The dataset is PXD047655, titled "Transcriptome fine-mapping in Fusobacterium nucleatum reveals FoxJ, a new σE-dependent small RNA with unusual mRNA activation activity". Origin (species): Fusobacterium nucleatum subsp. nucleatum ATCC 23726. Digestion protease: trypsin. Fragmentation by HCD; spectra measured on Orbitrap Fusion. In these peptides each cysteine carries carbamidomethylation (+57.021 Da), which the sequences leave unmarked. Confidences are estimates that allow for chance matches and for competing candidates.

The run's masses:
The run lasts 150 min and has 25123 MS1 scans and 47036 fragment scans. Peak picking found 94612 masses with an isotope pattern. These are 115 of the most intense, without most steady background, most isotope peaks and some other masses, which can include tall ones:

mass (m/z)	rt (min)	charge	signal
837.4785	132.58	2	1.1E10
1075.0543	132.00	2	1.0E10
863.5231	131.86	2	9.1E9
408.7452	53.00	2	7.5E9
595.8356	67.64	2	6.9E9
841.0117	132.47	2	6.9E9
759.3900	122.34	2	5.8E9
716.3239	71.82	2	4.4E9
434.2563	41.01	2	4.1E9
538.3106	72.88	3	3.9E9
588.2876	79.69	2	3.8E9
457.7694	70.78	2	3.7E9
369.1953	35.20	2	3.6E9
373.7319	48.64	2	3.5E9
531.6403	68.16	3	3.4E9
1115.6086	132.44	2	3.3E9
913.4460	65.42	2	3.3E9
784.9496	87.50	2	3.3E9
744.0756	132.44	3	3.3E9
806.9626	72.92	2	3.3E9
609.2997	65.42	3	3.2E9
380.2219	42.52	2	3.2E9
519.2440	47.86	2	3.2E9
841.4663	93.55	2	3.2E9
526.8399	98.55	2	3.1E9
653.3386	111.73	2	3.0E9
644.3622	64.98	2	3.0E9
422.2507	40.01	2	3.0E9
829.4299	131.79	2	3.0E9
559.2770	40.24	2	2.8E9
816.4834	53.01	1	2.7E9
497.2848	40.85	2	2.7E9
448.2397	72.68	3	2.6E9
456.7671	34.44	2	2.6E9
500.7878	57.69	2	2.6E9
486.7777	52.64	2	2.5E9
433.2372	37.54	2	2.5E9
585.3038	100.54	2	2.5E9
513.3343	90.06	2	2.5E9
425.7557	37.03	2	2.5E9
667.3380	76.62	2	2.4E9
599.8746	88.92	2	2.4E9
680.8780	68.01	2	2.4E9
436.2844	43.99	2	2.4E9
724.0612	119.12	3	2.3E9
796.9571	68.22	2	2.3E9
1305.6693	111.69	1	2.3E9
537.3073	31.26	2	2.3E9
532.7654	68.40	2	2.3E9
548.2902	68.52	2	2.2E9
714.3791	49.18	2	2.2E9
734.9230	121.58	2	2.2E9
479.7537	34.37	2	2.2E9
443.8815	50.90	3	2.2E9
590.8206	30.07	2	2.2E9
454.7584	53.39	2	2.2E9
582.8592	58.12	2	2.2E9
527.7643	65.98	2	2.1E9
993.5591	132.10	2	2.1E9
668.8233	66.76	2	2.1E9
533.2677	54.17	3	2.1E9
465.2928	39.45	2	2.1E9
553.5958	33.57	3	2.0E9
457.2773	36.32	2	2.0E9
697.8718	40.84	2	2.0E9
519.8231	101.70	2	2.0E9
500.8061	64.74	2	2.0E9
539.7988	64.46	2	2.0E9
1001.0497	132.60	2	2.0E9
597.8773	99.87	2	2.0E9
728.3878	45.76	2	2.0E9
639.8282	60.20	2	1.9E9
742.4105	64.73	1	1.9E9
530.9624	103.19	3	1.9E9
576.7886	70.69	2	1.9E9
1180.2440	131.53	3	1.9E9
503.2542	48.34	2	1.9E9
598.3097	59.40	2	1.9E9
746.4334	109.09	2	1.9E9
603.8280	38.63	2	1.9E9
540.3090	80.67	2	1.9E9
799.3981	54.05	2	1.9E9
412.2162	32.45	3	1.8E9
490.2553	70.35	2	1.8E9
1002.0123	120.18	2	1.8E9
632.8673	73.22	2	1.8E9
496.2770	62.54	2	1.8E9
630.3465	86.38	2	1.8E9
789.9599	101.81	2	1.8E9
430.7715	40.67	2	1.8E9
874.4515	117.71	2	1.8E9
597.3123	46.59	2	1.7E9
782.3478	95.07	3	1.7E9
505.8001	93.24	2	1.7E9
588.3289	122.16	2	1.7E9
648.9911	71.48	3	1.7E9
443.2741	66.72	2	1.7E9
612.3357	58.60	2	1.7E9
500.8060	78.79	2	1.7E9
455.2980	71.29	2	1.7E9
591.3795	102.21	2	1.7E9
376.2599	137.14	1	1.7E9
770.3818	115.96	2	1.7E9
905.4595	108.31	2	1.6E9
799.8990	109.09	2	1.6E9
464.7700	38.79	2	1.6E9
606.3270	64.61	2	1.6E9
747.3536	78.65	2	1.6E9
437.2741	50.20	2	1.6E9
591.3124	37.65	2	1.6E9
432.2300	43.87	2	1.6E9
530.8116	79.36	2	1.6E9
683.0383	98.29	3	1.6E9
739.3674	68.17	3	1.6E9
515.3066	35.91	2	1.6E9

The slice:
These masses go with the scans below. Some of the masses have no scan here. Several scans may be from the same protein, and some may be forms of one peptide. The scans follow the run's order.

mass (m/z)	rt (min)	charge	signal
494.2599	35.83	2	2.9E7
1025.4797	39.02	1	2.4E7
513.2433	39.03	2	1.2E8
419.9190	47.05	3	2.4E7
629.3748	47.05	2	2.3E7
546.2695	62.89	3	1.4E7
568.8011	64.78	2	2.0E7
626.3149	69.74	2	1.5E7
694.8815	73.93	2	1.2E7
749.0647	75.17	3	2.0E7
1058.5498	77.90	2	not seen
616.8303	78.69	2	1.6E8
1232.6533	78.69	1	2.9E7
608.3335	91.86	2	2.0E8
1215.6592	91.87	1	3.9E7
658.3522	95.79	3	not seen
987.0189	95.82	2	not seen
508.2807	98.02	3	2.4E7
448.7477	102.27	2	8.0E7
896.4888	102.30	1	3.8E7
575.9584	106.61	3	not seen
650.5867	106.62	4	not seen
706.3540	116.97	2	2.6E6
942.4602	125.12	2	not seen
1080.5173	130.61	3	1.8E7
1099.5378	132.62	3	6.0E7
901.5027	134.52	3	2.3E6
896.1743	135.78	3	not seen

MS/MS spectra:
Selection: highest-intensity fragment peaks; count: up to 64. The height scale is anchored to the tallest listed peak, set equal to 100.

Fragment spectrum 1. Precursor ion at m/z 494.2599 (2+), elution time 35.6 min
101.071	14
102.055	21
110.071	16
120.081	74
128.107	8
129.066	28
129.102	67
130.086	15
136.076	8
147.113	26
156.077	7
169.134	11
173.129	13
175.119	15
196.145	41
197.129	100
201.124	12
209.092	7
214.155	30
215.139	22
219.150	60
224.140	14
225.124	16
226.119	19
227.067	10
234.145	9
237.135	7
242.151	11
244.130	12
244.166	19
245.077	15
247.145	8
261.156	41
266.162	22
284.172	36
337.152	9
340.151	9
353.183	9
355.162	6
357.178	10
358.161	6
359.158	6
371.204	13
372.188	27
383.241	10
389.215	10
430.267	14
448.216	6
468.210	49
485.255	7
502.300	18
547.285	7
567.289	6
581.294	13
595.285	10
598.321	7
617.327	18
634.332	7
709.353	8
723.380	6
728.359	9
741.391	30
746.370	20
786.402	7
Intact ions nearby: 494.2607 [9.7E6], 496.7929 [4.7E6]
Peak identities:
| m/z | ion |
|---|---|
| 147.113 | y1 |
| 261.156 | y2 |
| 389.215 | y3 |
| 502.300 | y4 |
| 617.327 | y5 |
| 746.370 | y6 |
| 242.151 | b2 |
| 129.102 | y1-H2O |
| 130.086 | y1-NH3 |
| 244.130 | y2-NH3 |
| 371.204 | y3-H2O |
| 372.188 | y3-NH3 |
| 728.359 | y6-H2O |
| 224.140 | b2-H2O |
| 225.124 | b2-NH3 |
| 353.183 | b3-H2O |
| 468.210 | b4-H2O |
| 581.294 | b5-H2O |
| 709.353 | b6-H2O |
| 101.071 | a1 |
| 214.155 | a2 |
| 485.255 | precursor-H2O^2 |
| 340.151 | internal IED-H2O |
| 357.178 | internal DLQ |
| 358.161 | internal IED |
| 102.055 | imm E |
Candidate peptides:
1) QIEDLQNK | near certain

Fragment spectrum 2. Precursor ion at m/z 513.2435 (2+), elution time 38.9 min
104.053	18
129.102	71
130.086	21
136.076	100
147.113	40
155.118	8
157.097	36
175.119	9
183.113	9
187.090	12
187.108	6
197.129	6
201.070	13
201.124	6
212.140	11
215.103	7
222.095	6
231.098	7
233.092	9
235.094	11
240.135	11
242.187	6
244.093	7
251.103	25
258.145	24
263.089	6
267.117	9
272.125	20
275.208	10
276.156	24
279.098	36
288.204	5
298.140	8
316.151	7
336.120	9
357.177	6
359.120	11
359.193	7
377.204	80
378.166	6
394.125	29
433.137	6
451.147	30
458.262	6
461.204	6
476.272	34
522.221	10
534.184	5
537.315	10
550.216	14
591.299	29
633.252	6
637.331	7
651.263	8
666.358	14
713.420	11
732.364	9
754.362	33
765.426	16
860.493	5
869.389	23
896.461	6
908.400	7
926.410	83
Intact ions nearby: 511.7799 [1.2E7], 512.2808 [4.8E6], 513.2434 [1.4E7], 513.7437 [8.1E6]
Peak identities:
| m/z | ion |
|---|---|
| 147.113 | y1 |
| 276.156 | y2 |
| 377.204 | y3 |
| 476.272 | y4 |
| 591.299 | y5 |
| 754.362 | y6 |
| 869.389 | y7 |
| 926.410 | y8 |
| 157.097 | b2 |
| 272.125 | b3 |
| 550.216 | b5 |
| 130.086 | y1-NH3 |
| 258.145 | y2-H2O |
| 359.193 | y3-H2O |
| 458.262 | y4-H2O |
| 908.400 | y8-H2O |
| 129.102 | a2 |
| 522.221 | a5 |
| 183.113 | internal VT-H2O |
| 187.108 | internal DV-CO |
| 201.124 | internal VT |
| 215.103 | internal DV |
| 231.098 | internal TE |
| 251.103 | internal DY-CO |
| 279.098 | internal DY |
| 298.140 | internal DVT-H2O |
| 316.151 | internal DVT |
| 336.120 | internal GDY |
| 378.166 | internal YDV |
| 394.125 | internal DYD |
| 451.147 | internal GDYD |
| 136.076 | imm Y |
Candidate peptides:
1) VGDYDVTEK | near certain

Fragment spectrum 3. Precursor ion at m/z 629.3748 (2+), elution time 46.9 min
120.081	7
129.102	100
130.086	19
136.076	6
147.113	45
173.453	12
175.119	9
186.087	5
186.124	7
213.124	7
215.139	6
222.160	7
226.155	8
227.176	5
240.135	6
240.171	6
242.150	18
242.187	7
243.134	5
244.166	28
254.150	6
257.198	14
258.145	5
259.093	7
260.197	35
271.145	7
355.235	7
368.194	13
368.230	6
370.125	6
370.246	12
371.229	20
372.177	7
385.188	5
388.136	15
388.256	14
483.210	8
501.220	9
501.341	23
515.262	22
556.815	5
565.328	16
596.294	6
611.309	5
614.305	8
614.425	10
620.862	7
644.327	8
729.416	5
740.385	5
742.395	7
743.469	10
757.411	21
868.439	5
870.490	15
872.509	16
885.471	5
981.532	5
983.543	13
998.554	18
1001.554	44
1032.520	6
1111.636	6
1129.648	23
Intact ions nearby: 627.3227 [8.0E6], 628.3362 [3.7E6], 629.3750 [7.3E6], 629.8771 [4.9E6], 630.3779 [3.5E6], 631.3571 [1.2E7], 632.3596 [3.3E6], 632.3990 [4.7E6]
Peak identities:
| m/z | ion |
|---|---|
| 147.113 | y1 |
| 260.197 | y2 |
| 388.256 | y3 |
| 501.341 | y4 |
| 614.425 | y5 |
| 743.469 | y6 |
| 872.509 | y7 |
| 1001.554 | y8 |
| 1129.648 | y9 |
| 565.328 | y9^2 |
| 257.198 | b2 |
| 644.327 | b5 |
| 757.411 | b6 |
| 870.490 | b7 |
| 998.554 | b8 |
| 1111.636 | b9 |
| 129.102 | y1-H2O |
| 130.086 | y1-NH3 |
| 242.187 | y2-H2O |
| 370.246 | y3-H2O |
| 371.229 | y3-NH3 |
| 983.543 | y8-H2O |
| 556.815 | y9-NH3^2 |
| 240.171 | b2-NH3 |
| 368.230 | b3-H2O |
| 740.385 | b6-NH3 |
| 981.532 | b8-NH3 |
| 729.416 | a6 |
| 620.862 | precursor-NH3^2 |
| 215.139 | internal EI-CO |
| 227.176 | internal IL |
| 240.135 | internal KE-H2O |
| 242.150 | internal LQ |
| 243.134 | internal EI |
| 258.145 | internal KE |
| 259.093 | internal EE |
| 355.235 | internal ILQ |
| 370.125 | internal EEE-H2O |
| 372.177 | internal EEI |
| 388.136 | internal EEE |
| 501.220 | internal EEEI |
Candidate peptides:
1) KKEEEILQLK | near certain

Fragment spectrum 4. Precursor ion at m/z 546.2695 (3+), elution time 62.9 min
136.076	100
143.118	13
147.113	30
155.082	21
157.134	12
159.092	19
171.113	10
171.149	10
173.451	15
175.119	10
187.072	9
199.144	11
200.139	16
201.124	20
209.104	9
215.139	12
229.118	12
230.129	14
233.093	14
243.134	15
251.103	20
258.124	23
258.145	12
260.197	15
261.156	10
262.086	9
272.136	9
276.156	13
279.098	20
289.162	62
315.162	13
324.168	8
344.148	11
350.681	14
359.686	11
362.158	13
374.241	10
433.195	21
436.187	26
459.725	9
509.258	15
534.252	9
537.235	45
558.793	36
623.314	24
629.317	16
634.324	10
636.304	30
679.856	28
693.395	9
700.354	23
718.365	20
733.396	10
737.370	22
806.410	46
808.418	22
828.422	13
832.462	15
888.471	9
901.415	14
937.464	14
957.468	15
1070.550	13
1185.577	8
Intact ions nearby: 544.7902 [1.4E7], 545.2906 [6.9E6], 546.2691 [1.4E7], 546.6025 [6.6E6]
Peak identities:
| m/z | ion |
|---|---|
| 175.119 | y1 |
| 289.162 | y2 |
| 459.725 | y7^2 |
| 509.258 | y8^2 |
| 558.793 | y9^2 |
| 623.314 | y10^2 |
| 679.856 | y11^2 |
| 737.370 | y12^2 |
| 279.098 | b2 |
| 272.136 | y2-NH3 |
| 901.415 | y7-NH3 |
| 251.103 | a2 |
| 136.076 | imm Y |
Candidate peptides:
1) YDLEVVTQERDNR | near certain

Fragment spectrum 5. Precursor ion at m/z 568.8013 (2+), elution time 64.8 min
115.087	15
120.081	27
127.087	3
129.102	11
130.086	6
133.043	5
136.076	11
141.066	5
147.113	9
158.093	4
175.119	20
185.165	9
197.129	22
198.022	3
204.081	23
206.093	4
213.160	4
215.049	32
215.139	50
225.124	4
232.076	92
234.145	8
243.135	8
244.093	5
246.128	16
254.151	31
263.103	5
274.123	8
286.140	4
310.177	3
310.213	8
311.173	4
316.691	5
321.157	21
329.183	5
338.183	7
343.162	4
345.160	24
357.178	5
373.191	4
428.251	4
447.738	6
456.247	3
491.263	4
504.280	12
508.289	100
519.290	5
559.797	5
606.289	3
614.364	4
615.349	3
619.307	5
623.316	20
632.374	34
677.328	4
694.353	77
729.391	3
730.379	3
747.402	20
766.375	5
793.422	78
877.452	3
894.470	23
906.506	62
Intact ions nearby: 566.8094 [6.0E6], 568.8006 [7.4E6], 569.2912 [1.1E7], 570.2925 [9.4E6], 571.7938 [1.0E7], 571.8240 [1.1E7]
Peak identities:
| m/z | ion |
|---|---|
| 147.113 | y1 |
| 234.145 | y2 |
| 519.290 | y4 |
| 632.374 | y5 |
| 316.691 | y5^2 |
| 747.402 | y6 |
| 894.470 | y7 |
| 447.738 | y7^2 |
| 504.280 | y8^2 |
| 243.135 | b2 |
| 129.102 | y1-H2O |
| 130.086 | y1-NH3 |
| 614.364 | y5-H2O |
| 615.349 | y5-NH3 |
| 729.391 | y6-H2O |
| 730.379 | y6-NH3 |
| 877.452 | y7-NH3 |
| 225.124 | b2-H2O |
| 215.139 | a2 |
| 559.797 | precursor-H2O^2 |
| 120.081 | imm F |
Candidate peptides:
1) ELFDLRESK | near certain
Probably mixed in: ACLVADGIYR (2+), giving y1 175.119, b2 232.076, y2 338.183, b3 345.160, y4 508.289, y5 623.316, y6 694.353, y7 793.422, y8 906.506

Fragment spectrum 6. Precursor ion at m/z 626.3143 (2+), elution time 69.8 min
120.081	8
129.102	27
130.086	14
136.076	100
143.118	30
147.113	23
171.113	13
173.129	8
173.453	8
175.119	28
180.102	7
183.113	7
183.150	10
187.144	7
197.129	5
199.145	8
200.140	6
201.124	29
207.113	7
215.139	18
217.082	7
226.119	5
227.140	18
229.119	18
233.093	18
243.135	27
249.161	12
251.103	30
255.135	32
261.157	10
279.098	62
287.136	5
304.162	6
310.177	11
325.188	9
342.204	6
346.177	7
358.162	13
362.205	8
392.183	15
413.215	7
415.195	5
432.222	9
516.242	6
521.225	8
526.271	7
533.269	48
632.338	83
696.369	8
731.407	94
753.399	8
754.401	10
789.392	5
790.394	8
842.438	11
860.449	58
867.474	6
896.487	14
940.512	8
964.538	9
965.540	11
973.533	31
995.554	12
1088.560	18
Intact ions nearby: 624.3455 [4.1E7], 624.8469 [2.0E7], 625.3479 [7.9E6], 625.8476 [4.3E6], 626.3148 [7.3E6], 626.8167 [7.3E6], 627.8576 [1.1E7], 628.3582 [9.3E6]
Peak identities:
| m/z | ion |
|---|---|
| 175.119 | y1 |
| 304.162 | y2 |
| 432.222 | y3 |
| 533.269 | y4 |
| 632.338 | y5 |
| 731.407 | y6 |
| 860.449 | y7 |
| 973.533 | y8 |
| 1088.560 | y9 |
| 279.098 | b2 |
| 392.183 | b3 |
| 521.225 | b4 |
| 287.136 | y2-NH3 |
| 415.195 | y3-NH3 |
| 516.242 | y4-NH3 |
| 842.438 | y7-H2O |
| 251.103 | a2 |
| 173.129 | internal VT-CO |
| 183.113 | internal VT-H2O |
| 199.145 | internal VV |
| 201.124 | internal VT |
| 215.139 | internal LE-CO |
| 229.119 | internal DL |
| 243.135 | internal LE |
| 342.204 | internal LEV |
| 358.162 | internal DLE |
| 136.076 | imm Y |
Candidate peptides:
1) YDLEVVTQER | likely
2) YDIEVVTQER | long shot
These differ only by I and L, which have the same mass.

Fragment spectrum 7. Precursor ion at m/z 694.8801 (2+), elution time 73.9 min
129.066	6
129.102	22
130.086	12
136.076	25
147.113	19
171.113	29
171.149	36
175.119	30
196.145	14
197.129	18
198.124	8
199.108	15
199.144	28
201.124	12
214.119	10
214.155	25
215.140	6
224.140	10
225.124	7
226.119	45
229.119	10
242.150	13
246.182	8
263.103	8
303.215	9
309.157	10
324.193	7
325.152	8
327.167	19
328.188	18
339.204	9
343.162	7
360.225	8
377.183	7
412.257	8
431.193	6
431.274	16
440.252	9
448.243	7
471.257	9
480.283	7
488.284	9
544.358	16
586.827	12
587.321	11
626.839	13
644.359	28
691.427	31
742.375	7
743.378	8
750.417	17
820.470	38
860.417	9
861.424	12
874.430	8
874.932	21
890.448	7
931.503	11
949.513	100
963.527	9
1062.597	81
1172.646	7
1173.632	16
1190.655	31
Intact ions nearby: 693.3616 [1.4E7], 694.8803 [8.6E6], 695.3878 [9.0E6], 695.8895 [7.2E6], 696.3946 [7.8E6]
Peak identities:
| m/z | ion |
|---|---|
| 175.119 | y1 |
| 303.215 | y2 |
| 431.274 | y3 |
| 544.358 | y4 |
| 691.427 | y5 |
| 820.470 | y6 |
| 949.513 | y7 |
| 1062.597 | y8 |
| 1190.655 | y9 |
| 644.359 | y10^2 |
| 199.108 | b2 |
| 327.167 | b3 |
| 440.252 | b4 |
| 931.503 | y7-H2O |
| 1172.646 | y9-H2O |
| 1173.632 | y9-NH3 |
| 586.827 | y9-H2O^2 |
| 587.321 | y9-NH3^2 |
| 309.157 | b3-H2O |
| 171.113 | a2 |
| 412.257 | a4 |
| 198.124 | internal PQ-CO |
| 214.155 | internal QI-CO |
| 226.119 | internal PQ |
| 242.150 | internal QI |
| 339.204 | internal PQI |
Candidate peptides:
1) TPQIEEFIQKR | near certain
Probably mixed in: VVEVNVYVQNVK (2+), giving y1 147.113, b2 199.144, y2 246.182, b3 328.188, y3 360.225, y4 488.284, y6 750.417, y8 963.527

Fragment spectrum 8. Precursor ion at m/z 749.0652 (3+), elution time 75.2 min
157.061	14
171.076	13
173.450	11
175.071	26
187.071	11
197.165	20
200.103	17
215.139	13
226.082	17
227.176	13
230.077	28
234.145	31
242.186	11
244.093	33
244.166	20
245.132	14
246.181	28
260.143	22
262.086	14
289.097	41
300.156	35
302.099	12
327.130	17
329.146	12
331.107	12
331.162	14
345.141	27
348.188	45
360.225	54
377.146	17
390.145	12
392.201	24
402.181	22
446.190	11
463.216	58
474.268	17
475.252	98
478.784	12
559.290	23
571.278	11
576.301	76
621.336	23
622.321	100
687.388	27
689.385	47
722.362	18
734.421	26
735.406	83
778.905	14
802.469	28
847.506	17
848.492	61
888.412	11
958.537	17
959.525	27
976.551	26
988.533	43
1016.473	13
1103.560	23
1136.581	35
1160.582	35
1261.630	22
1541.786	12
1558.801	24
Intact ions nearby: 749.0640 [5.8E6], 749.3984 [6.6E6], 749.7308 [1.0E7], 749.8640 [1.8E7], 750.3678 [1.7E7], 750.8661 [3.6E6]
Peak identities:
| m/z | ion |
|---|---|
| 234.145 | y2 |
| 348.188 | y3 |
| 463.216 | y4 |
| 576.301 | y5 |
| 689.385 | y6 |
| 802.469 | y7 |
| 988.533 | y9 |
| 1103.560 | y10 |
| 1160.582 | y11 |
| 1261.630 | y12 |
| 1558.801 | y15 |
| 242.186 | b2 |
| 559.290 | b5 |
| 687.388 | b6 |
| 722.362 | b14^2 |
| 778.905 | b15^2 |
| 331.162 | y3-NH3 |
| 446.190 | y4-NH3 |
| 1541.786 | y15-NH3 |
| 230.077 | internal GN(+0.98)G |
| 300.156 | internal LGE |
| 302.099 | internal N(+0.98)GE |
Candidate peptides:
1) KLGEMKPSLTGN(+0.98)GELIIDNSK | near certain

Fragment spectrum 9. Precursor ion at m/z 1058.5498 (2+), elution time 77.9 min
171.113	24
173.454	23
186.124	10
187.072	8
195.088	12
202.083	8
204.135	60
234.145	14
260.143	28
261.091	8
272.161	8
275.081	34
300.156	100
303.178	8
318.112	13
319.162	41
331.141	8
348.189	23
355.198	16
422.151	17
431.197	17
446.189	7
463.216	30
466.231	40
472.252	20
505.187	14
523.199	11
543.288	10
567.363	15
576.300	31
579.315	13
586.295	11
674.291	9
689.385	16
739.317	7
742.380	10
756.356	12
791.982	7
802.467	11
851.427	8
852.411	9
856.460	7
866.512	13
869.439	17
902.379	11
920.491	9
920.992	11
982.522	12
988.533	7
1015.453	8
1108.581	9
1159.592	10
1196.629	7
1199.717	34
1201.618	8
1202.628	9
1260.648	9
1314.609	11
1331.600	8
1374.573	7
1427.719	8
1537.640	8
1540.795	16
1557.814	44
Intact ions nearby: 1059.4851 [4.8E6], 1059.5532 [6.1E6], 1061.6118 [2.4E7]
Against scan 8, the neutral mass is about 129.09 Da lighter. Shared peaks include that scan's y2, y3, y4, y5, y6, y7 and y9.
Peak identities:
| m/z | ion |
|---|---|
| 234.145 | y2 |
| 348.189 | y3 |
| 463.216 | y4 |
| 576.300 | y5 |
| 689.385 | y6 |
| 802.467 | y7 |
| 988.533 | y9 |
| 1159.592 | y11 |
| 1260.648 | y12 |
| 1557.814 | y15 |
| 171.113 | b2 |
| 300.156 | b3 |
| 431.197 | b4 |
| 856.460 | b8 |
| 1427.719 | b14 |
| 1540.795 | b15 |
| 446.189 | y4-NH3 |
| 272.161 | a3 |
| 318.112 | internal GEM |
Candidate peptides:
1) LGEMKPSLTGNGELIIDNSK | near certain

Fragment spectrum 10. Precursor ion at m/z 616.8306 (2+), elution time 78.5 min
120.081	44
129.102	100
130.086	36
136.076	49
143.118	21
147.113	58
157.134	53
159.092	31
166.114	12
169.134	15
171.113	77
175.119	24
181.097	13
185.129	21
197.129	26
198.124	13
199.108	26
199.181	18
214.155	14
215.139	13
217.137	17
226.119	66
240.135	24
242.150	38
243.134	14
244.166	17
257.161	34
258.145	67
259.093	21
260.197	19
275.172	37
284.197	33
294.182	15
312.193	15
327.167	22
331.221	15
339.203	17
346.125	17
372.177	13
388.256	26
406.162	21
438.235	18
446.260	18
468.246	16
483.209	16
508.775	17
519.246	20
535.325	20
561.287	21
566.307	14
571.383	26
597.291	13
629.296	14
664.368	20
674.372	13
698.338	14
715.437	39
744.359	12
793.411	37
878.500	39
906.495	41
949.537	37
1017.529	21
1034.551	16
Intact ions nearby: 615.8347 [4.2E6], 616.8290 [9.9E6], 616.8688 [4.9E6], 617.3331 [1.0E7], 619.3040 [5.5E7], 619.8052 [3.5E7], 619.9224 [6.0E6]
Compared with scan 7, this peptide measures about 156.10 Da lighter. Recurring here: scan 7's b2 and b3. Moved by the same mass: that scan's y2 to 147.113 (y1 here), y3 to 275.172 (y2 here), y4 to 388.256 (y3 here), y5 to 535.325 (y4 here), y6 to 664.368 (y5 here).
Peak identities:
| m/z | ion |
|---|---|
| 147.113 | y1 |
| 275.172 | y2 |
| 388.256 | y3 |
| 535.325 | y4 |
| 664.368 | y5 |
| 793.411 | y6 |
| 906.495 | y7 |
| 1034.551 | y8 |
| 566.307 | y9^2 |
| 199.108 | b2 |
| 327.167 | b3 |
| 698.338 | b6 |
| 129.102 | y1-H2O |
| 130.086 | y1-NH3 |
| 257.161 | y2-H2O |
| 258.145 | y2-NH3 |
| 1017.529 | y8-NH3 |
| 508.775 | y8-H2O^2 |
| 181.097 | b2-H2O |
| 171.113 | a2 |
| 339.203 | internal PQI |
| 372.177 | internal IEE |
| 406.162 | internal EEF |
| 468.246 | internal PQIE |
| 519.246 | internal IEEF |
| 597.291 | internal PQIEE |
| 744.359 | internal PQIEEF |
| 120.081 | imm F |
Candidate peptides:
1) TPQIEEFIQK | near certain

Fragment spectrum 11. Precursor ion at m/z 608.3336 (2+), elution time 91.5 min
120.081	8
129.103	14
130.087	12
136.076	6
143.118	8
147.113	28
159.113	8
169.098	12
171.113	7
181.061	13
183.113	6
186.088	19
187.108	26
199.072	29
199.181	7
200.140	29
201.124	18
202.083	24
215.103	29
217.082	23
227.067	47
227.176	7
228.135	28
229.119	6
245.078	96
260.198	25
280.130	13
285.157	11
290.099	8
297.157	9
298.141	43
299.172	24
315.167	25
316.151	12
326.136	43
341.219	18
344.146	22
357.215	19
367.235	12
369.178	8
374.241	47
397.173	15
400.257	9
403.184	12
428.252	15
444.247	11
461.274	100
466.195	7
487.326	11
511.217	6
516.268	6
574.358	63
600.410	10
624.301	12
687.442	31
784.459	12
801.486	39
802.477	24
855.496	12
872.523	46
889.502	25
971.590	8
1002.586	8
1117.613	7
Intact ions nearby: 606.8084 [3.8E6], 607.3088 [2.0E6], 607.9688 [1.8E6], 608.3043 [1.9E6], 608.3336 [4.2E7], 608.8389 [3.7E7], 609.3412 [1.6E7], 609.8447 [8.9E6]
Peak identities:
| m/z | ion |
|---|---|
| 147.113 | y1 |
| 260.198 | y2 |
| 374.241 | y3 |
| 461.274 | y4 |
| 574.358 | y5 |
| 687.442 | y6 |
| 801.486 | y7 |
| 872.523 | y8 |
| 971.590 | y9 |
| 245.078 | b2 |
| 344.146 | b3 |
| 129.103 | y1-H2O |
| 130.087 | y1-NH3 |
| 357.215 | y3-NH3 |
| 444.247 | y4-NH3 |
| 784.459 | y7-NH3 |
| 855.496 | y8-NH3 |
| 428.252 | y8-NH3^2 |
| 227.067 | b2-H2O |
| 326.136 | b3-H2O |
| 397.173 | b4-H2O |
| 511.217 | b5-H2O |
| 624.301 | b6-H2O |
| 217.082 | a2 |
| 316.151 | a3 |
| 143.118 | internal VA-CO |
| 171.113 | internal VA |
| 183.113 | internal IS-H2O |
| 186.088 | internal AN |
| 187.108 | internal DV-CO |
| 199.181 | internal LI-CO |
| 200.140 | internal NL-CO |
| 201.124 | internal IS |
| 202.083 | internal SN |
| 215.103 | internal DV |
| 227.176 | internal LI |
| 228.135 | internal NL |
| 285.157 | internal VAN |
| 297.157 | internal ISN-H2O |
| 299.172 | internal ANL |
| 315.167 | internal ISN |
| 341.219 | internal NLI |
Candidate peptides:
1) EDVANLISNIK | near certain

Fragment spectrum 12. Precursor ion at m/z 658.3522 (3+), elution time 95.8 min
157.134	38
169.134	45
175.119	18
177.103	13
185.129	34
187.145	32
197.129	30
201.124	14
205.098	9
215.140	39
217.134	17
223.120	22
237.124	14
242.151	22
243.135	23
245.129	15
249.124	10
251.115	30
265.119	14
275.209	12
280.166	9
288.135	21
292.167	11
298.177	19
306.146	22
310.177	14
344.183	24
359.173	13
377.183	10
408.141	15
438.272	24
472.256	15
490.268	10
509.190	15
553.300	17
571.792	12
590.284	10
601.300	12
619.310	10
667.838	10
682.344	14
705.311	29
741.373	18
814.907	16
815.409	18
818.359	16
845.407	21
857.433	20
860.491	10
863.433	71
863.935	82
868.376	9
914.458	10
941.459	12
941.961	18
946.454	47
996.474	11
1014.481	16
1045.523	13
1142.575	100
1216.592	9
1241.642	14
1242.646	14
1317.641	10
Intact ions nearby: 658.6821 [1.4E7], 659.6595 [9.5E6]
Peak identities:
| m/z | ion |
|---|---|
| 275.209 | y2 |
| 438.272 | y3 |
| 553.300 | y4 |
| 682.344 | y5 |
| 845.407 | y6 |
| 946.454 | y7 |
| 1045.523 | y8 |
| 1142.575 | y9 |
| 571.792 | y9^2 |
| 1241.642 | y10 |
| 185.129 | b2 |
| 242.151 | b3 |
| 490.268 | b5 |
| 472.256 | b5-H2O |
| 157.134 | a2 |
| 280.166 | internal PVT-H2O |
| 288.135 | internal GFT-H2O |
| 298.177 | internal PVT |
| 306.146 | internal GFT |
| 344.183 | internal TLE |
| 377.183 | internal AGFT |
| 408.141 | internal YED |
| 509.190 | internal TYED |
| 590.284 | internal PVTYE |
| 705.311 | internal PVTYED |
| 1242.646 | y10 M+1 |
Candidate peptides:
1) IAGFTLEVPVTYEDYKK | very likely

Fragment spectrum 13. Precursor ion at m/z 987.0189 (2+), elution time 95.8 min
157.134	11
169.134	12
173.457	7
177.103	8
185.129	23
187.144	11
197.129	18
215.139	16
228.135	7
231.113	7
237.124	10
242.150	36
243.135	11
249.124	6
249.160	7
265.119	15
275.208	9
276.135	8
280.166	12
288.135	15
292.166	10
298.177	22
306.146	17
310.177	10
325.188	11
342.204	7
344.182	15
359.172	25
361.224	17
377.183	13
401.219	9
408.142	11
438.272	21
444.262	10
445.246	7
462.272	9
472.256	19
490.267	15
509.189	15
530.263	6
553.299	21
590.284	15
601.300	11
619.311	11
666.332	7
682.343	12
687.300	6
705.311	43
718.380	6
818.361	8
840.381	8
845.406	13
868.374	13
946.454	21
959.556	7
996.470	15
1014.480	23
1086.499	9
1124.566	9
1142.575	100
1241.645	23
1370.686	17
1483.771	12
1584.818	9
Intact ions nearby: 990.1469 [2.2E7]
Same neutral mass as scan 12, in a different charge state and at about the same time. The peaks in common include scan 12's y2, y3, y4, y5, y6, y7, y9 and y10.
Peak identities:
| m/z | ion |
|---|---|
| 275.208 | y2 |
| 438.272 | y3 |
| 553.299 | y4 |
| 682.343 | y5 |
| 845.406 | y6 |
| 946.454 | y7 |
| 1142.575 | y9 |
| 1241.645 | y10 |
| 1370.686 | y11 |
| 1483.771 | y12 |
| 1584.818 | y13 |
| 185.129 | b2 |
| 242.150 | b3 |
| 490.267 | b5 |
| 1124.566 | y9-H2O |
| 472.256 | b5-H2O |
| 157.134 | a2 |
| 462.272 | a5 |
| 276.135 | internal AGF |
| 280.166 | internal PVT-H2O |
| 288.135 | internal GFT-H2O |
| 298.177 | internal PVT |
| 306.146 | internal GFT |
| 342.204 | internal LEV |
| 344.182 | internal TLE |
| 377.183 | internal AGFT |
| 408.142 | internal YED |
| 509.189 | internal TYED |
| 590.284 | internal PVTYE |
| 705.311 | internal PVTYED |
Candidate peptides:
1) IAGFTLEVPVTYEDYKK | near certain

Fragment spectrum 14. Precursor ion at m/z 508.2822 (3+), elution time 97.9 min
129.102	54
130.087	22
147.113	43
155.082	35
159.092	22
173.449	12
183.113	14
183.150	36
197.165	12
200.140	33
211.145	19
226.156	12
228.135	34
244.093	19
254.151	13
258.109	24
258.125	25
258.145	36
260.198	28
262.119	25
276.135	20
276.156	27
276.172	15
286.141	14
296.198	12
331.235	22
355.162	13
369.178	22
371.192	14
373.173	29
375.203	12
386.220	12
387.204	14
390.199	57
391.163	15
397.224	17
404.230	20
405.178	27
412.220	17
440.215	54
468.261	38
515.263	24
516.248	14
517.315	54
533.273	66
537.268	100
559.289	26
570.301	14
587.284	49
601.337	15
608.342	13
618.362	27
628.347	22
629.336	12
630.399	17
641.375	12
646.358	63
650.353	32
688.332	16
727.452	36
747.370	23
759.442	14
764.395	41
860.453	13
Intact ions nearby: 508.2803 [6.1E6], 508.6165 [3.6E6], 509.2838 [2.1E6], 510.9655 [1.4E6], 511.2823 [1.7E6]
Peak identities:
| m/z | ion |
|---|---|
| 147.113 | y1 |
| 276.156 | y2 |
| 390.199 | y3 |
| 537.268 | y4 |
| 650.353 | y5 |
| 764.395 | y6 |
| 276.172 | b2 |
| 404.230 | b3 |
| 533.273 | b4 |
| 646.358 | b5 |
| 759.442 | b6 |
| 129.102 | y1-H2O |
| 130.087 | y1-NH3 |
| 258.145 | y2-H2O |
| 373.173 | y3-NH3 |
| 747.370 | y6-NH3 |
| 860.453 | y7-NH3 |
| 386.220 | b3-H2O |
| 387.204 | b3-NH3 |
| 515.263 | b4-H2O |
| 516.248 | b4-NH3 |
| 628.347 | b5-H2O |
| 629.336 | b5-NH3 |
| 618.362 | a5 |
| 200.140 | internal LN-CO |
| 228.135 | internal LN |
| 244.093 | internal NE |
| 258.109 | internal QE |
| 262.119 | internal FN |
| 276.135 | internal FQ |
| 371.192 | internal QEI |
| 375.203 | internal NIF |
| 391.163 | internal FNE |
| 405.178 | internal FQE |
Candidate peptides:
1) KFQEILNIFNEK | near certain

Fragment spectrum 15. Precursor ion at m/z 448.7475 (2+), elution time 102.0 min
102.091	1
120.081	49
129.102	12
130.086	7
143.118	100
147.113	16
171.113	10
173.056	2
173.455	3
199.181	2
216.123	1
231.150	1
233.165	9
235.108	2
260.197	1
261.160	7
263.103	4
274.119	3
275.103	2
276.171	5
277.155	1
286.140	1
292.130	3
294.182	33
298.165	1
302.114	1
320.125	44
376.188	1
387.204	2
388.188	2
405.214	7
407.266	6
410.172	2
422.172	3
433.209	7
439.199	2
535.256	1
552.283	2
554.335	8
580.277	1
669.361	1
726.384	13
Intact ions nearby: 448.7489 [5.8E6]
Peak identities:
| m/z | ion |
|---|---|
| 147.113 | y1 |
| 294.182 | y2 |
| 407.266 | y3 |
| 554.335 | y4 |
| 669.361 | y5 |
| 726.384 | y6 |
| 171.113 | b2 |
| 129.102 | y1-H2O |
| 130.086 | y1-NH3 |
| 276.171 | y2-H2O |
| 277.155 | y2-NH3 |
| 143.118 | a2 |
| 173.056 | internal GD |
| 233.165 | internal FL-CO |
| 235.108 | internal DF-CO |
| 261.160 | internal FL |
| 263.103 | internal DF |
| 286.140 | internal LGD |
| 320.125 | internal GDF |
| 376.188 | internal DFL |
| 433.209 | internal LGDF |
| 120.081 | imm F |
Candidate peptides:
1) GLGDFLFK | near certain

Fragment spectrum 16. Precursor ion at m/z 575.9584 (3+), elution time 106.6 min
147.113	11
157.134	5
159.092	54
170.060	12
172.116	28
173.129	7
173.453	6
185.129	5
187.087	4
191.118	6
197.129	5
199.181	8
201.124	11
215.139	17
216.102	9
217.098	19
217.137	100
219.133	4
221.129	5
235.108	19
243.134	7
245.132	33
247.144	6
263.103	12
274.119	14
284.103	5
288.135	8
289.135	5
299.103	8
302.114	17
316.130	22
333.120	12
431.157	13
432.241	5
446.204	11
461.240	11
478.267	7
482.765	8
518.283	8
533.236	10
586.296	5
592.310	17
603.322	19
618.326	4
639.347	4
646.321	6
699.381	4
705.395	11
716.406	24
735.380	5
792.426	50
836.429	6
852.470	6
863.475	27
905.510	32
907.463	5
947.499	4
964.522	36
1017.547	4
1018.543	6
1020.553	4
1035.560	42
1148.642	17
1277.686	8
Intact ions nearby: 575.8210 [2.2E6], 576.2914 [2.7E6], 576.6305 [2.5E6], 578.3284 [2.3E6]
Peak identities:
| m/z | ion |
|---|---|
| 147.113 | y1 |
| 603.322 | y5 |
| 716.406 | y6 |
| 863.475 | y7 |
| 432.241 | y7^2 |
| 964.522 | y8 |
| 482.765 | y8^2 |
| 1035.560 | y9 |
| 518.283 | y9^2 |
| 1148.642 | y10 |
| 1277.686 | y11 |
| 639.347 | y11^2 |
| 263.103 | b2 |
| 586.296 | y5-NH3 |
| 699.381 | y6-NH3 |
| 947.499 | y8-NH3 |
| 1017.547 | y9-H2O |
| 235.108 | a2 |
| 431.157 | internal DWE |
| 159.092 | imm W |
| 1018.543 | y9-H2O M+1 |
Candidate peptides:
1) FDWEIATFINRGEK | near certain

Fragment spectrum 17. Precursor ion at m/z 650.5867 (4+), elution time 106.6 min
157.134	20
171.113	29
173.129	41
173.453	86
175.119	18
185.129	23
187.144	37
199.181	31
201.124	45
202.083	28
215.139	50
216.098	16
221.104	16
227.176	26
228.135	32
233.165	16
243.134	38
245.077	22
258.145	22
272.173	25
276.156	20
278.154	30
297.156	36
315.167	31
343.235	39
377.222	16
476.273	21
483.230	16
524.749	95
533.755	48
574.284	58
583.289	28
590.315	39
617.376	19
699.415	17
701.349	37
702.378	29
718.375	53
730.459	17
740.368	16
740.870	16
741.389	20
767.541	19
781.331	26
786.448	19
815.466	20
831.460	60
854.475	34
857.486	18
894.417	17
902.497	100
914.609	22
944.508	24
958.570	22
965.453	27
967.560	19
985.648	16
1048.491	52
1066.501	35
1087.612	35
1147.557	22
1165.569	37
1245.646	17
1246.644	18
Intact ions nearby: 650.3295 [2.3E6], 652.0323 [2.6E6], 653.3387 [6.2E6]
Peak identities: none made
Candidate peptides: no reliable match

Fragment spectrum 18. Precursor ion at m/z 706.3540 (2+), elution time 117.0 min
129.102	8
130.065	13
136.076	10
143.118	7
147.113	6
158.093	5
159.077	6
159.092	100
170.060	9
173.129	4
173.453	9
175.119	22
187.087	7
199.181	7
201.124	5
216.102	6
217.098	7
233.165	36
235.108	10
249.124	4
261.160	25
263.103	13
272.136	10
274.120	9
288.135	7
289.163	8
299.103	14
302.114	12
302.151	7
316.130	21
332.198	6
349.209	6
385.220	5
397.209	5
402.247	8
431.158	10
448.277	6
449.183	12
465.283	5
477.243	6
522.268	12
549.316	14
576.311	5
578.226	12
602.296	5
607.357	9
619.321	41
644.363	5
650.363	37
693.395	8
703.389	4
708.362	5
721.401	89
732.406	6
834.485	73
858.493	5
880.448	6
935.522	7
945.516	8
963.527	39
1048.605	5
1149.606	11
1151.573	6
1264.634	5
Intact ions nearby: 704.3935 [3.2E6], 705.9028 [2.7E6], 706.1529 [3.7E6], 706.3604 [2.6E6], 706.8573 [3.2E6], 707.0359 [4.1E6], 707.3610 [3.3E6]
Against scan 16, the neutral mass is about 314.16 Da lighter. Shared peaks include scan 16's b2. Shifted by that mass: scan 16's y5 to 289.163 (y2 here), y6 to 402.247 (y3 here), y7 to 549.316 (y4 here), y8 to 650.363 (y5 here), y9 to 721.401 (y6 here).
Peak identities:
| m/z | ion |
|---|---|
| 175.119 | y1 |
| 289.163 | y2 |
| 402.247 | y3 |
| 549.316 | y4 |
| 650.363 | y5 |
| 721.401 | y6 |
| 834.485 | y7 |
| 963.527 | y8 |
| 1149.606 | y9 |
| 1264.634 | y10 |
| 263.103 | b2 |
| 449.183 | b3 |
| 578.226 | b4 |
| 158.093 | y1-NH3 |
| 272.136 | y2-NH3 |
| 385.220 | y3-NH3 |
| 703.389 | y6-H2O |
| 945.516 | y8-H2O |
| 235.108 | a2 |
| 233.165 | internal FI-CO |
| 249.124 | internal TF |
| 261.160 | internal FI |
| 274.120 | internal DW-CO |
| 288.135 | internal WE-CO |
| 302.114 | internal DW |
| 316.130 | internal WE |
| 431.158 | internal DWE |
| 159.092 | imm W |
Candidate peptides:
1) FDWEIATFINR | near certain
Probably mixed in: ILTHLDIELKPLGEGTMLLIPPSYR (4+), giving b4 465.283, y4 522.268, y5 619.321, b6 693.395, y6 732.406, b8 935.522, b9 1048.605

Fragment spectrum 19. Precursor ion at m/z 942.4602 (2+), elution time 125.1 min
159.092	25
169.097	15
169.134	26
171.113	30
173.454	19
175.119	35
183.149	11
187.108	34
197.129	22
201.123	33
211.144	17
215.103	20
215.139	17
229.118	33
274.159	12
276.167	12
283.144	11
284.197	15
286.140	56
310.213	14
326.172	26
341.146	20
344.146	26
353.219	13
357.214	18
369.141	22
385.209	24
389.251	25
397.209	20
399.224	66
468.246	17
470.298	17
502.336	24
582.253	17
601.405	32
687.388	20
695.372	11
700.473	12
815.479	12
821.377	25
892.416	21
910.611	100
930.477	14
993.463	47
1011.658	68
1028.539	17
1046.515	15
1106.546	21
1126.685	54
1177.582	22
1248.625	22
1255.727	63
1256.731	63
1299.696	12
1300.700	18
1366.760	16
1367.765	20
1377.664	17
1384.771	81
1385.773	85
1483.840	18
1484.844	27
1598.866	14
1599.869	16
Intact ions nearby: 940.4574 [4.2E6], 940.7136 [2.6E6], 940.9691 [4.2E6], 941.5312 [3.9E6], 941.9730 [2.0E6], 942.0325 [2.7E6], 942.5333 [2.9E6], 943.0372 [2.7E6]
Peak identities:
| m/z | ion |
|---|---|
| 175.119 | y1 |
| 821.377 | y7 |
| 892.416 | y8 |
| 993.463 | y9 |
| 1106.546 | y10 |
| 1177.582 | y11 |
| 1248.625 | y12 |
| 1377.664 | y13 |
| 283.144 | a2 |
Candidate peptides:
1) FYPVEAAITAGLCMANR | very likely
Probably mixed in: LGLDVEEDTPLVVIITR (2+), giving b2 171.113, y2 276.167, b3 284.197, y3 389.251, b4 399.224, y4 502.336, y5 601.405, y6 700.473, y8 910.611, y9 1011.658, y10 1126.685, y11 1255.727, y12 1384.771, y13 1483.840, y14 1598.866

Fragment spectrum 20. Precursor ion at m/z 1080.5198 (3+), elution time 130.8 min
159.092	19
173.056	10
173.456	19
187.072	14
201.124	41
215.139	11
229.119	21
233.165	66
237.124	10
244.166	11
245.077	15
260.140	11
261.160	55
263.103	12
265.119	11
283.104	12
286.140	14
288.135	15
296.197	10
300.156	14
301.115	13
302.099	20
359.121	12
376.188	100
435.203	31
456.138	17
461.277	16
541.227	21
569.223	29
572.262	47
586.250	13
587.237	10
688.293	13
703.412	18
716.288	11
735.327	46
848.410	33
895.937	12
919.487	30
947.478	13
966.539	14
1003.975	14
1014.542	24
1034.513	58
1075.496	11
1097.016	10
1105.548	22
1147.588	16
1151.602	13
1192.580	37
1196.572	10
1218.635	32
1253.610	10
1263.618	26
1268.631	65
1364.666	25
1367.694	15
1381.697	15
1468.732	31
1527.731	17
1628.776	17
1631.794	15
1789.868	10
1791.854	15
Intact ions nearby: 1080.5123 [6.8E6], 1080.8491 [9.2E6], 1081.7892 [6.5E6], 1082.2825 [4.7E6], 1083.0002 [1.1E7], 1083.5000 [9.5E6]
Peak identities:
| m/z | ion |
|---|---|
| 703.412 | y6 |
| 919.487 | y8 |
| 1034.513 | y9 |
| 1147.588 | y10 |
| 1218.635 | y11 |
| 1381.697 | y12 |
| 1468.732 | y13 |
| 1631.794 | y14 |
| 1789.868 | y16 |
| 1196.572 | y21^2 |
| 173.056 | b2 |
| 302.099 | b3 |
| 359.121 | b4 |
| 586.250 | b6 |
| 1364.666 | y12-NH3 |
| 456.138 | b5-NH3 |
| 569.223 | b6-NH3 |
| 716.288 | b7-NH3 |
| 283.104 | internal EGN-H2O |
| 300.156 | internal AID |
| 301.115 | internal EGN |
| 461.277 | internal FIVT |
| 159.092 | imm W |
Candidate peptides:
1) GDEGNIFIVTWTDGTYSYAIDTDRAELSK with an M+2 precursor | very likely
Probably mixed in: LFDIGEGDEVITSAYTYTASASVIYHCGAK (3+), giving b2 261.160, b3 376.188, y4 435.203, y5 572.262, y6 735.327, y7 848.410, y8 947.478, b10 1075.496, y10 1105.548, y11 1192.580, y12 1263.618, y14 1527.731, y15 1628.776

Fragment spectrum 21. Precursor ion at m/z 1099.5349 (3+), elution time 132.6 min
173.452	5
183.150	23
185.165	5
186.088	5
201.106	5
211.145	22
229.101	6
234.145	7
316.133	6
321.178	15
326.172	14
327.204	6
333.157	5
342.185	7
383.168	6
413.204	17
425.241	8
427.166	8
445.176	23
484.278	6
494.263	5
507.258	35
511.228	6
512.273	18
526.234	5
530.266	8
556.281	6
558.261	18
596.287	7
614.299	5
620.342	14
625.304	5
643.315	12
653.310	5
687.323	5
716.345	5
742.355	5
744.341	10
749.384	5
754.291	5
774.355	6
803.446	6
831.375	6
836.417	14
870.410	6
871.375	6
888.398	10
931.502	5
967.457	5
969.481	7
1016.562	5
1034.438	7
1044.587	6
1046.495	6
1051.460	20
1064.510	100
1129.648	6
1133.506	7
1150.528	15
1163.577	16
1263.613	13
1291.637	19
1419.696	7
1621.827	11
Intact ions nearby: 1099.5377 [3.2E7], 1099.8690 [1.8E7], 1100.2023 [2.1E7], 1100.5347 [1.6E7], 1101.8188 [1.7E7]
Peak identities:
| m/z | ion |
|---|---|
| 234.145 | y2 |
| 321.178 | y3 |
| 507.258 | y4 |
| 620.342 | y5 |
| 749.384 | y6 |
| 836.417 | y7 |
| 967.457 | y8 |
| 1064.510 | y9 |
| 1163.577 | y10 |
| 1291.637 | y12 |
| 1419.696 | y14 |
| 413.204 | b4 |
| 512.273 | b5 |
| 643.315 | b6 |
| 774.355 | b7 |
| 888.398 | b8 |
| 1051.460 | b9 |
| 1150.528 | b10 |
| 1263.613 | b11 |
| 1046.495 | y9-H2O |
| 494.263 | b5-H2O |
| 625.304 | b6-H2O |
| 871.375 | b8-NH3 |
| 1034.438 | b9-NH3 |
| 1133.506 | b10-NH3 |
| 484.278 | a5 |
| 183.150 | internal PI-CO |
| 186.088 | internal GAG |
| 201.106 | internal PM-CO |
| 211.145 | internal PI |
| 229.101 | internal PM |
| 316.133 | internal PMS |
| 326.172 | internal PID |
| 342.185 | internal PIM |
| 425.241 | internal PIDV |
| 445.176 | internal PMSE |
| 556.281 | internal PIDVM |
| 558.261 | internal PMSEI |
| 687.323 | internal PIDVMM |
| 744.341 | internal PMSEIW |
Candidate peptides:
1) SPIDVMMNYVLPIMGGGTGAGAVPMSEIWSSK with an M+1 precursor | near certain

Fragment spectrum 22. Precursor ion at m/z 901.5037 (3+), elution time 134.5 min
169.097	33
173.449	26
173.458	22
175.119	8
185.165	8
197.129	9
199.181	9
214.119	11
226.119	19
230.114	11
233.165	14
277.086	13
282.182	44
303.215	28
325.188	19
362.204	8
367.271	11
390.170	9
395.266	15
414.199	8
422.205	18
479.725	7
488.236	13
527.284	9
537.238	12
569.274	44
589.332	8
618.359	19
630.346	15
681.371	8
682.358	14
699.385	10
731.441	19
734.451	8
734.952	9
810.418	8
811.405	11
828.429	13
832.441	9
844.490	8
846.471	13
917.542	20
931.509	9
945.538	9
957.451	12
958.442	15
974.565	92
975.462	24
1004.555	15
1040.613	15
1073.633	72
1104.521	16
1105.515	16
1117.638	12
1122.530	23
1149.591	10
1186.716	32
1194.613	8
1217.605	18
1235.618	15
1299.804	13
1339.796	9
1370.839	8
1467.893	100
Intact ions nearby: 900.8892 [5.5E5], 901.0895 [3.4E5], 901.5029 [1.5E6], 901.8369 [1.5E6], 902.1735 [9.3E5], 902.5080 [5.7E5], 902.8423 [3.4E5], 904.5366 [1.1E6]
Peak identities:
| m/z | ion |
|---|---|
| 303.215 | y2 |
| 618.359 | y5 |
| 731.441 | y6 |
| 917.542 | y8 |
| 974.565 | y9 |
| 1073.633 | y10 |
| 1186.716 | y11 |
| 1299.804 | y12 |
| 1370.839 | y13 |
| 1467.893 | y14 |
| 734.451 | y14^2 |
| 226.119 | b2 |
| 325.188 | b3 |
| 699.385 | b6 |
| 828.429 | b7 |
| 975.462 | b8 |
| 1122.530 | b9 |
| 1235.618 | b10 |
| 422.205 | b4-NH3 |
| 569.274 | b5-NH3 |
| 681.371 | b6-H2O |
| 682.358 | b6-NH3 |
| 810.418 | b7-H2O |
| 811.405 | b7-NH3 |
| 957.451 | b8-H2O |
| 958.442 | b8-NH3 |
| 1104.521 | b9-H2O |
| 1217.605 | b10-H2O |
| 169.097 | internal PA |
| 197.129 | internal PV |
| 214.119 | internal VN |
| 277.086 | internal EM(+15.99) |
| 282.182 | internal IPA |
| 390.170 | internal LEM(+15.99) |
| 395.266 | internal IPAL |
| 537.238 | internal FLEM(+15.99) |
| 734.952 | y14^2 M+1 |
| 1105.515 | b9-H2O M+1 |
Candidate peptides:
1) QPVNFLEM(+15.99)FIPALIVGSVLTVDRK | near certain

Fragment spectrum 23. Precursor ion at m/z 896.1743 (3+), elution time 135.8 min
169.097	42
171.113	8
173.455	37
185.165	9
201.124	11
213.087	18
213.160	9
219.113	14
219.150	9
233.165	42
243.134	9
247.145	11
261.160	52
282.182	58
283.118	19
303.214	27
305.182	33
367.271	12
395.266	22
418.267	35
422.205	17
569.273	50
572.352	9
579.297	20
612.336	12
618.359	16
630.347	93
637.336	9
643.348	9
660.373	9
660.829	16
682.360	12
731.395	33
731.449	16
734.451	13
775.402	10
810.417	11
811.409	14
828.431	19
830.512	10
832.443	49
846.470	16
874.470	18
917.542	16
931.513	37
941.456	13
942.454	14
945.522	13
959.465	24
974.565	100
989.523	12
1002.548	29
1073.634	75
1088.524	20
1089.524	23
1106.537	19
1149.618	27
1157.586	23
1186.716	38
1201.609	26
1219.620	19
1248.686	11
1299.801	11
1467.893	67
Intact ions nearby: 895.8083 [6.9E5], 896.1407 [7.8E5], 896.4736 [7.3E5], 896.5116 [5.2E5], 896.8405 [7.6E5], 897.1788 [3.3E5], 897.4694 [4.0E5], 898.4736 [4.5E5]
Against scan 22, this peptide measures about 15.99 Da lighter. Shared peaks include that scan's y6, y8, y9, y10, y11, y12, y14 and y14^2. Shifted by that mass: that scan's b8 to 959.465, b9 to 1106.537, b10 to 1219.620.
Peak identities:
| m/z | ion |
|---|---|
| 303.214 | y2 |
| 618.359 | y5 |
| 731.449 | y6 |
| 830.512 | y7 |
| 917.542 | y8 |
| 974.565 | y9 |
| 1073.634 | y10 |
| 1186.716 | y11 |
| 1299.801 | y12 |
| 1467.893 | y14 |
| 734.451 | y14^2 |
| 828.431 | b7 |
| 959.465 | b8 |
| 1106.537 | b9 |
| 1219.620 | b10 |
| 422.205 | b4-NH3 |
| 569.273 | b5-NH3 |
| 682.360 | b6-NH3 |
| 810.417 | b7-H2O |
| 941.456 | b8-H2O |
| 1088.524 | b9-H2O |
| 1201.609 | b10-H2O |
| 169.097 | internal PA |
| 185.165 | internal IV-CO |
| 201.124 | internal TV |
| 213.160 | internal IV |
| 243.134 | internal LE |
| 282.182 | internal IPA |
| 395.266 | internal IPAL |
| 942.454 | b8-H2O M+1 |
| 1089.524 | b9-H2O M+1 |
Candidate peptides:
1) QPVNFLEMFIPALIVGSVLTVDRK | near certain
Probably mixed in: IFITNADVAETYVVFAVTTPDIGTK (3+), giving b2 261.160, y3 305.182, y4 418.267, y6 630.347, b6 660.373, y7 731.395, b7 775.402, y8 832.443, b8 874.470, y9 931.513, y10 1002.548, y11 1149.618, y12 1248.686

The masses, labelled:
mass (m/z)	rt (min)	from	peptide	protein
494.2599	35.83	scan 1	QIEDLQNK	Uncharacterized protein (D5RBN1)
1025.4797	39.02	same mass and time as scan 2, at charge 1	VGDYDVTEK	DUF4367 domain-containing protein (D5RAM0)
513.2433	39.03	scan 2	VGDYDVTEK	DUF4367 domain-containing protein (D5RAM0)
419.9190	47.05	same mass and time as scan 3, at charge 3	KKEEEILQLK	Uncharacterized protein (D5RBN1)
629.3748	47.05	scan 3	KKEEEILQLK	Uncharacterized protein (D5RBN1)
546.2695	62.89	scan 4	YDLEVVTQERDNR	Uncharacterized protein (D5RBN1)
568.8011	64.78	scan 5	ELFDLRESK	citS
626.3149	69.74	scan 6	YDLEVVTQER (I or L uncertain)	Uncharacterized protein (D5RBN1)
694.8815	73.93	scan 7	TPQIEEFIQKR	Uncharacterized protein (D5RBN1)
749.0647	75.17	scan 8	KLGEMKPSLTGN(+0.98)GELIIDNSK	citS
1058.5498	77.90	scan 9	LGEMKPSLTGNGELIIDNSK	citS
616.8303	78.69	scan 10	TPQIEEFIQK	Uncharacterized protein (D5RBN1)
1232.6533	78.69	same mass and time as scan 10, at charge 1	TPQIEEFIQK	Uncharacterized protein (D5RBN1)
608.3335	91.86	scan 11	EDVANLISNIK	DUF4367 domain-containing protein (D5RAM0)
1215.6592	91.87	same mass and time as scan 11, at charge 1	EDVANLISNIK	DUF4367 domain-containing protein (D5RAM0)
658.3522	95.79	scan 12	IAGFTLEVPVTYEDYKK	DUF4367 domain-containing protein (D5RAM0)
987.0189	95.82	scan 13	IAGFTLEVPVTYEDYKK	DUF4367 domain-containing protein (D5RAM0)
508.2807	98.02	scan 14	KFQEILNIFNEK	Uncharacterized protein (D5RBN1)
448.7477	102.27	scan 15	GLGDFLFK	Uncharacterized protein (D5RBN1)
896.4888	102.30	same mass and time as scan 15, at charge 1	GLGDFLFK	Uncharacterized protein (D5RBN1)
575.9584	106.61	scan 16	FDWEIATFINRGEK	Uncharacterized protein (D5RBN1)
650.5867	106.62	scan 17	not assigned	-
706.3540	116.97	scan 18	FDWEIATFINR	Uncharacterized protein (D5RBN1)
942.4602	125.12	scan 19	FYPVEAAITAGLCMANR	citS
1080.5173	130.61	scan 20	GDEGNIFIVTWTDGTYSYAIDTDRAELSK with an M+2 precursor	DUF4367 domain-containing protein (D5RAM0)
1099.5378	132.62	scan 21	SPIDVMMNYVLPIMGGGTGAGAVPMSEIWSSK with an M+1 precursor	citS
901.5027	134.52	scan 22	QPVNFLEM(+15.99)FIPALIVGSVLTVDRK	citS
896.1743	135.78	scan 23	QPVNFLEMFIPALIVGSVLTVDRK	citS

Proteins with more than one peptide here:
- Scans 1, 3, 4, 6, 7, 10, 14, 15, 16 and 18: 10 peptides of Uncharacterized protein (HMPREF0397_0616, D5RBN1). These scans cover residues 2-9, 18-25, 28-50, 103-114, 152-165 and 206-216 of its 225 residues.
- Scans 2, 11, 12, 13 and 20: 4 peptides of DUF4367 domain-containing protein (HMPREF0397_0255, D5RAM0). These scans cover residues 57-73 and 124-172 of its 172 residues.
- Scans 5, 8, 9, 19, 21, 22 and 23: 6 peptides of Bacterial sodium:citrate symporter (citS, D5RB20). These scans cover residues 8-16, 119-142, 176-207, 239-259 and 393-409 of its 454 residues.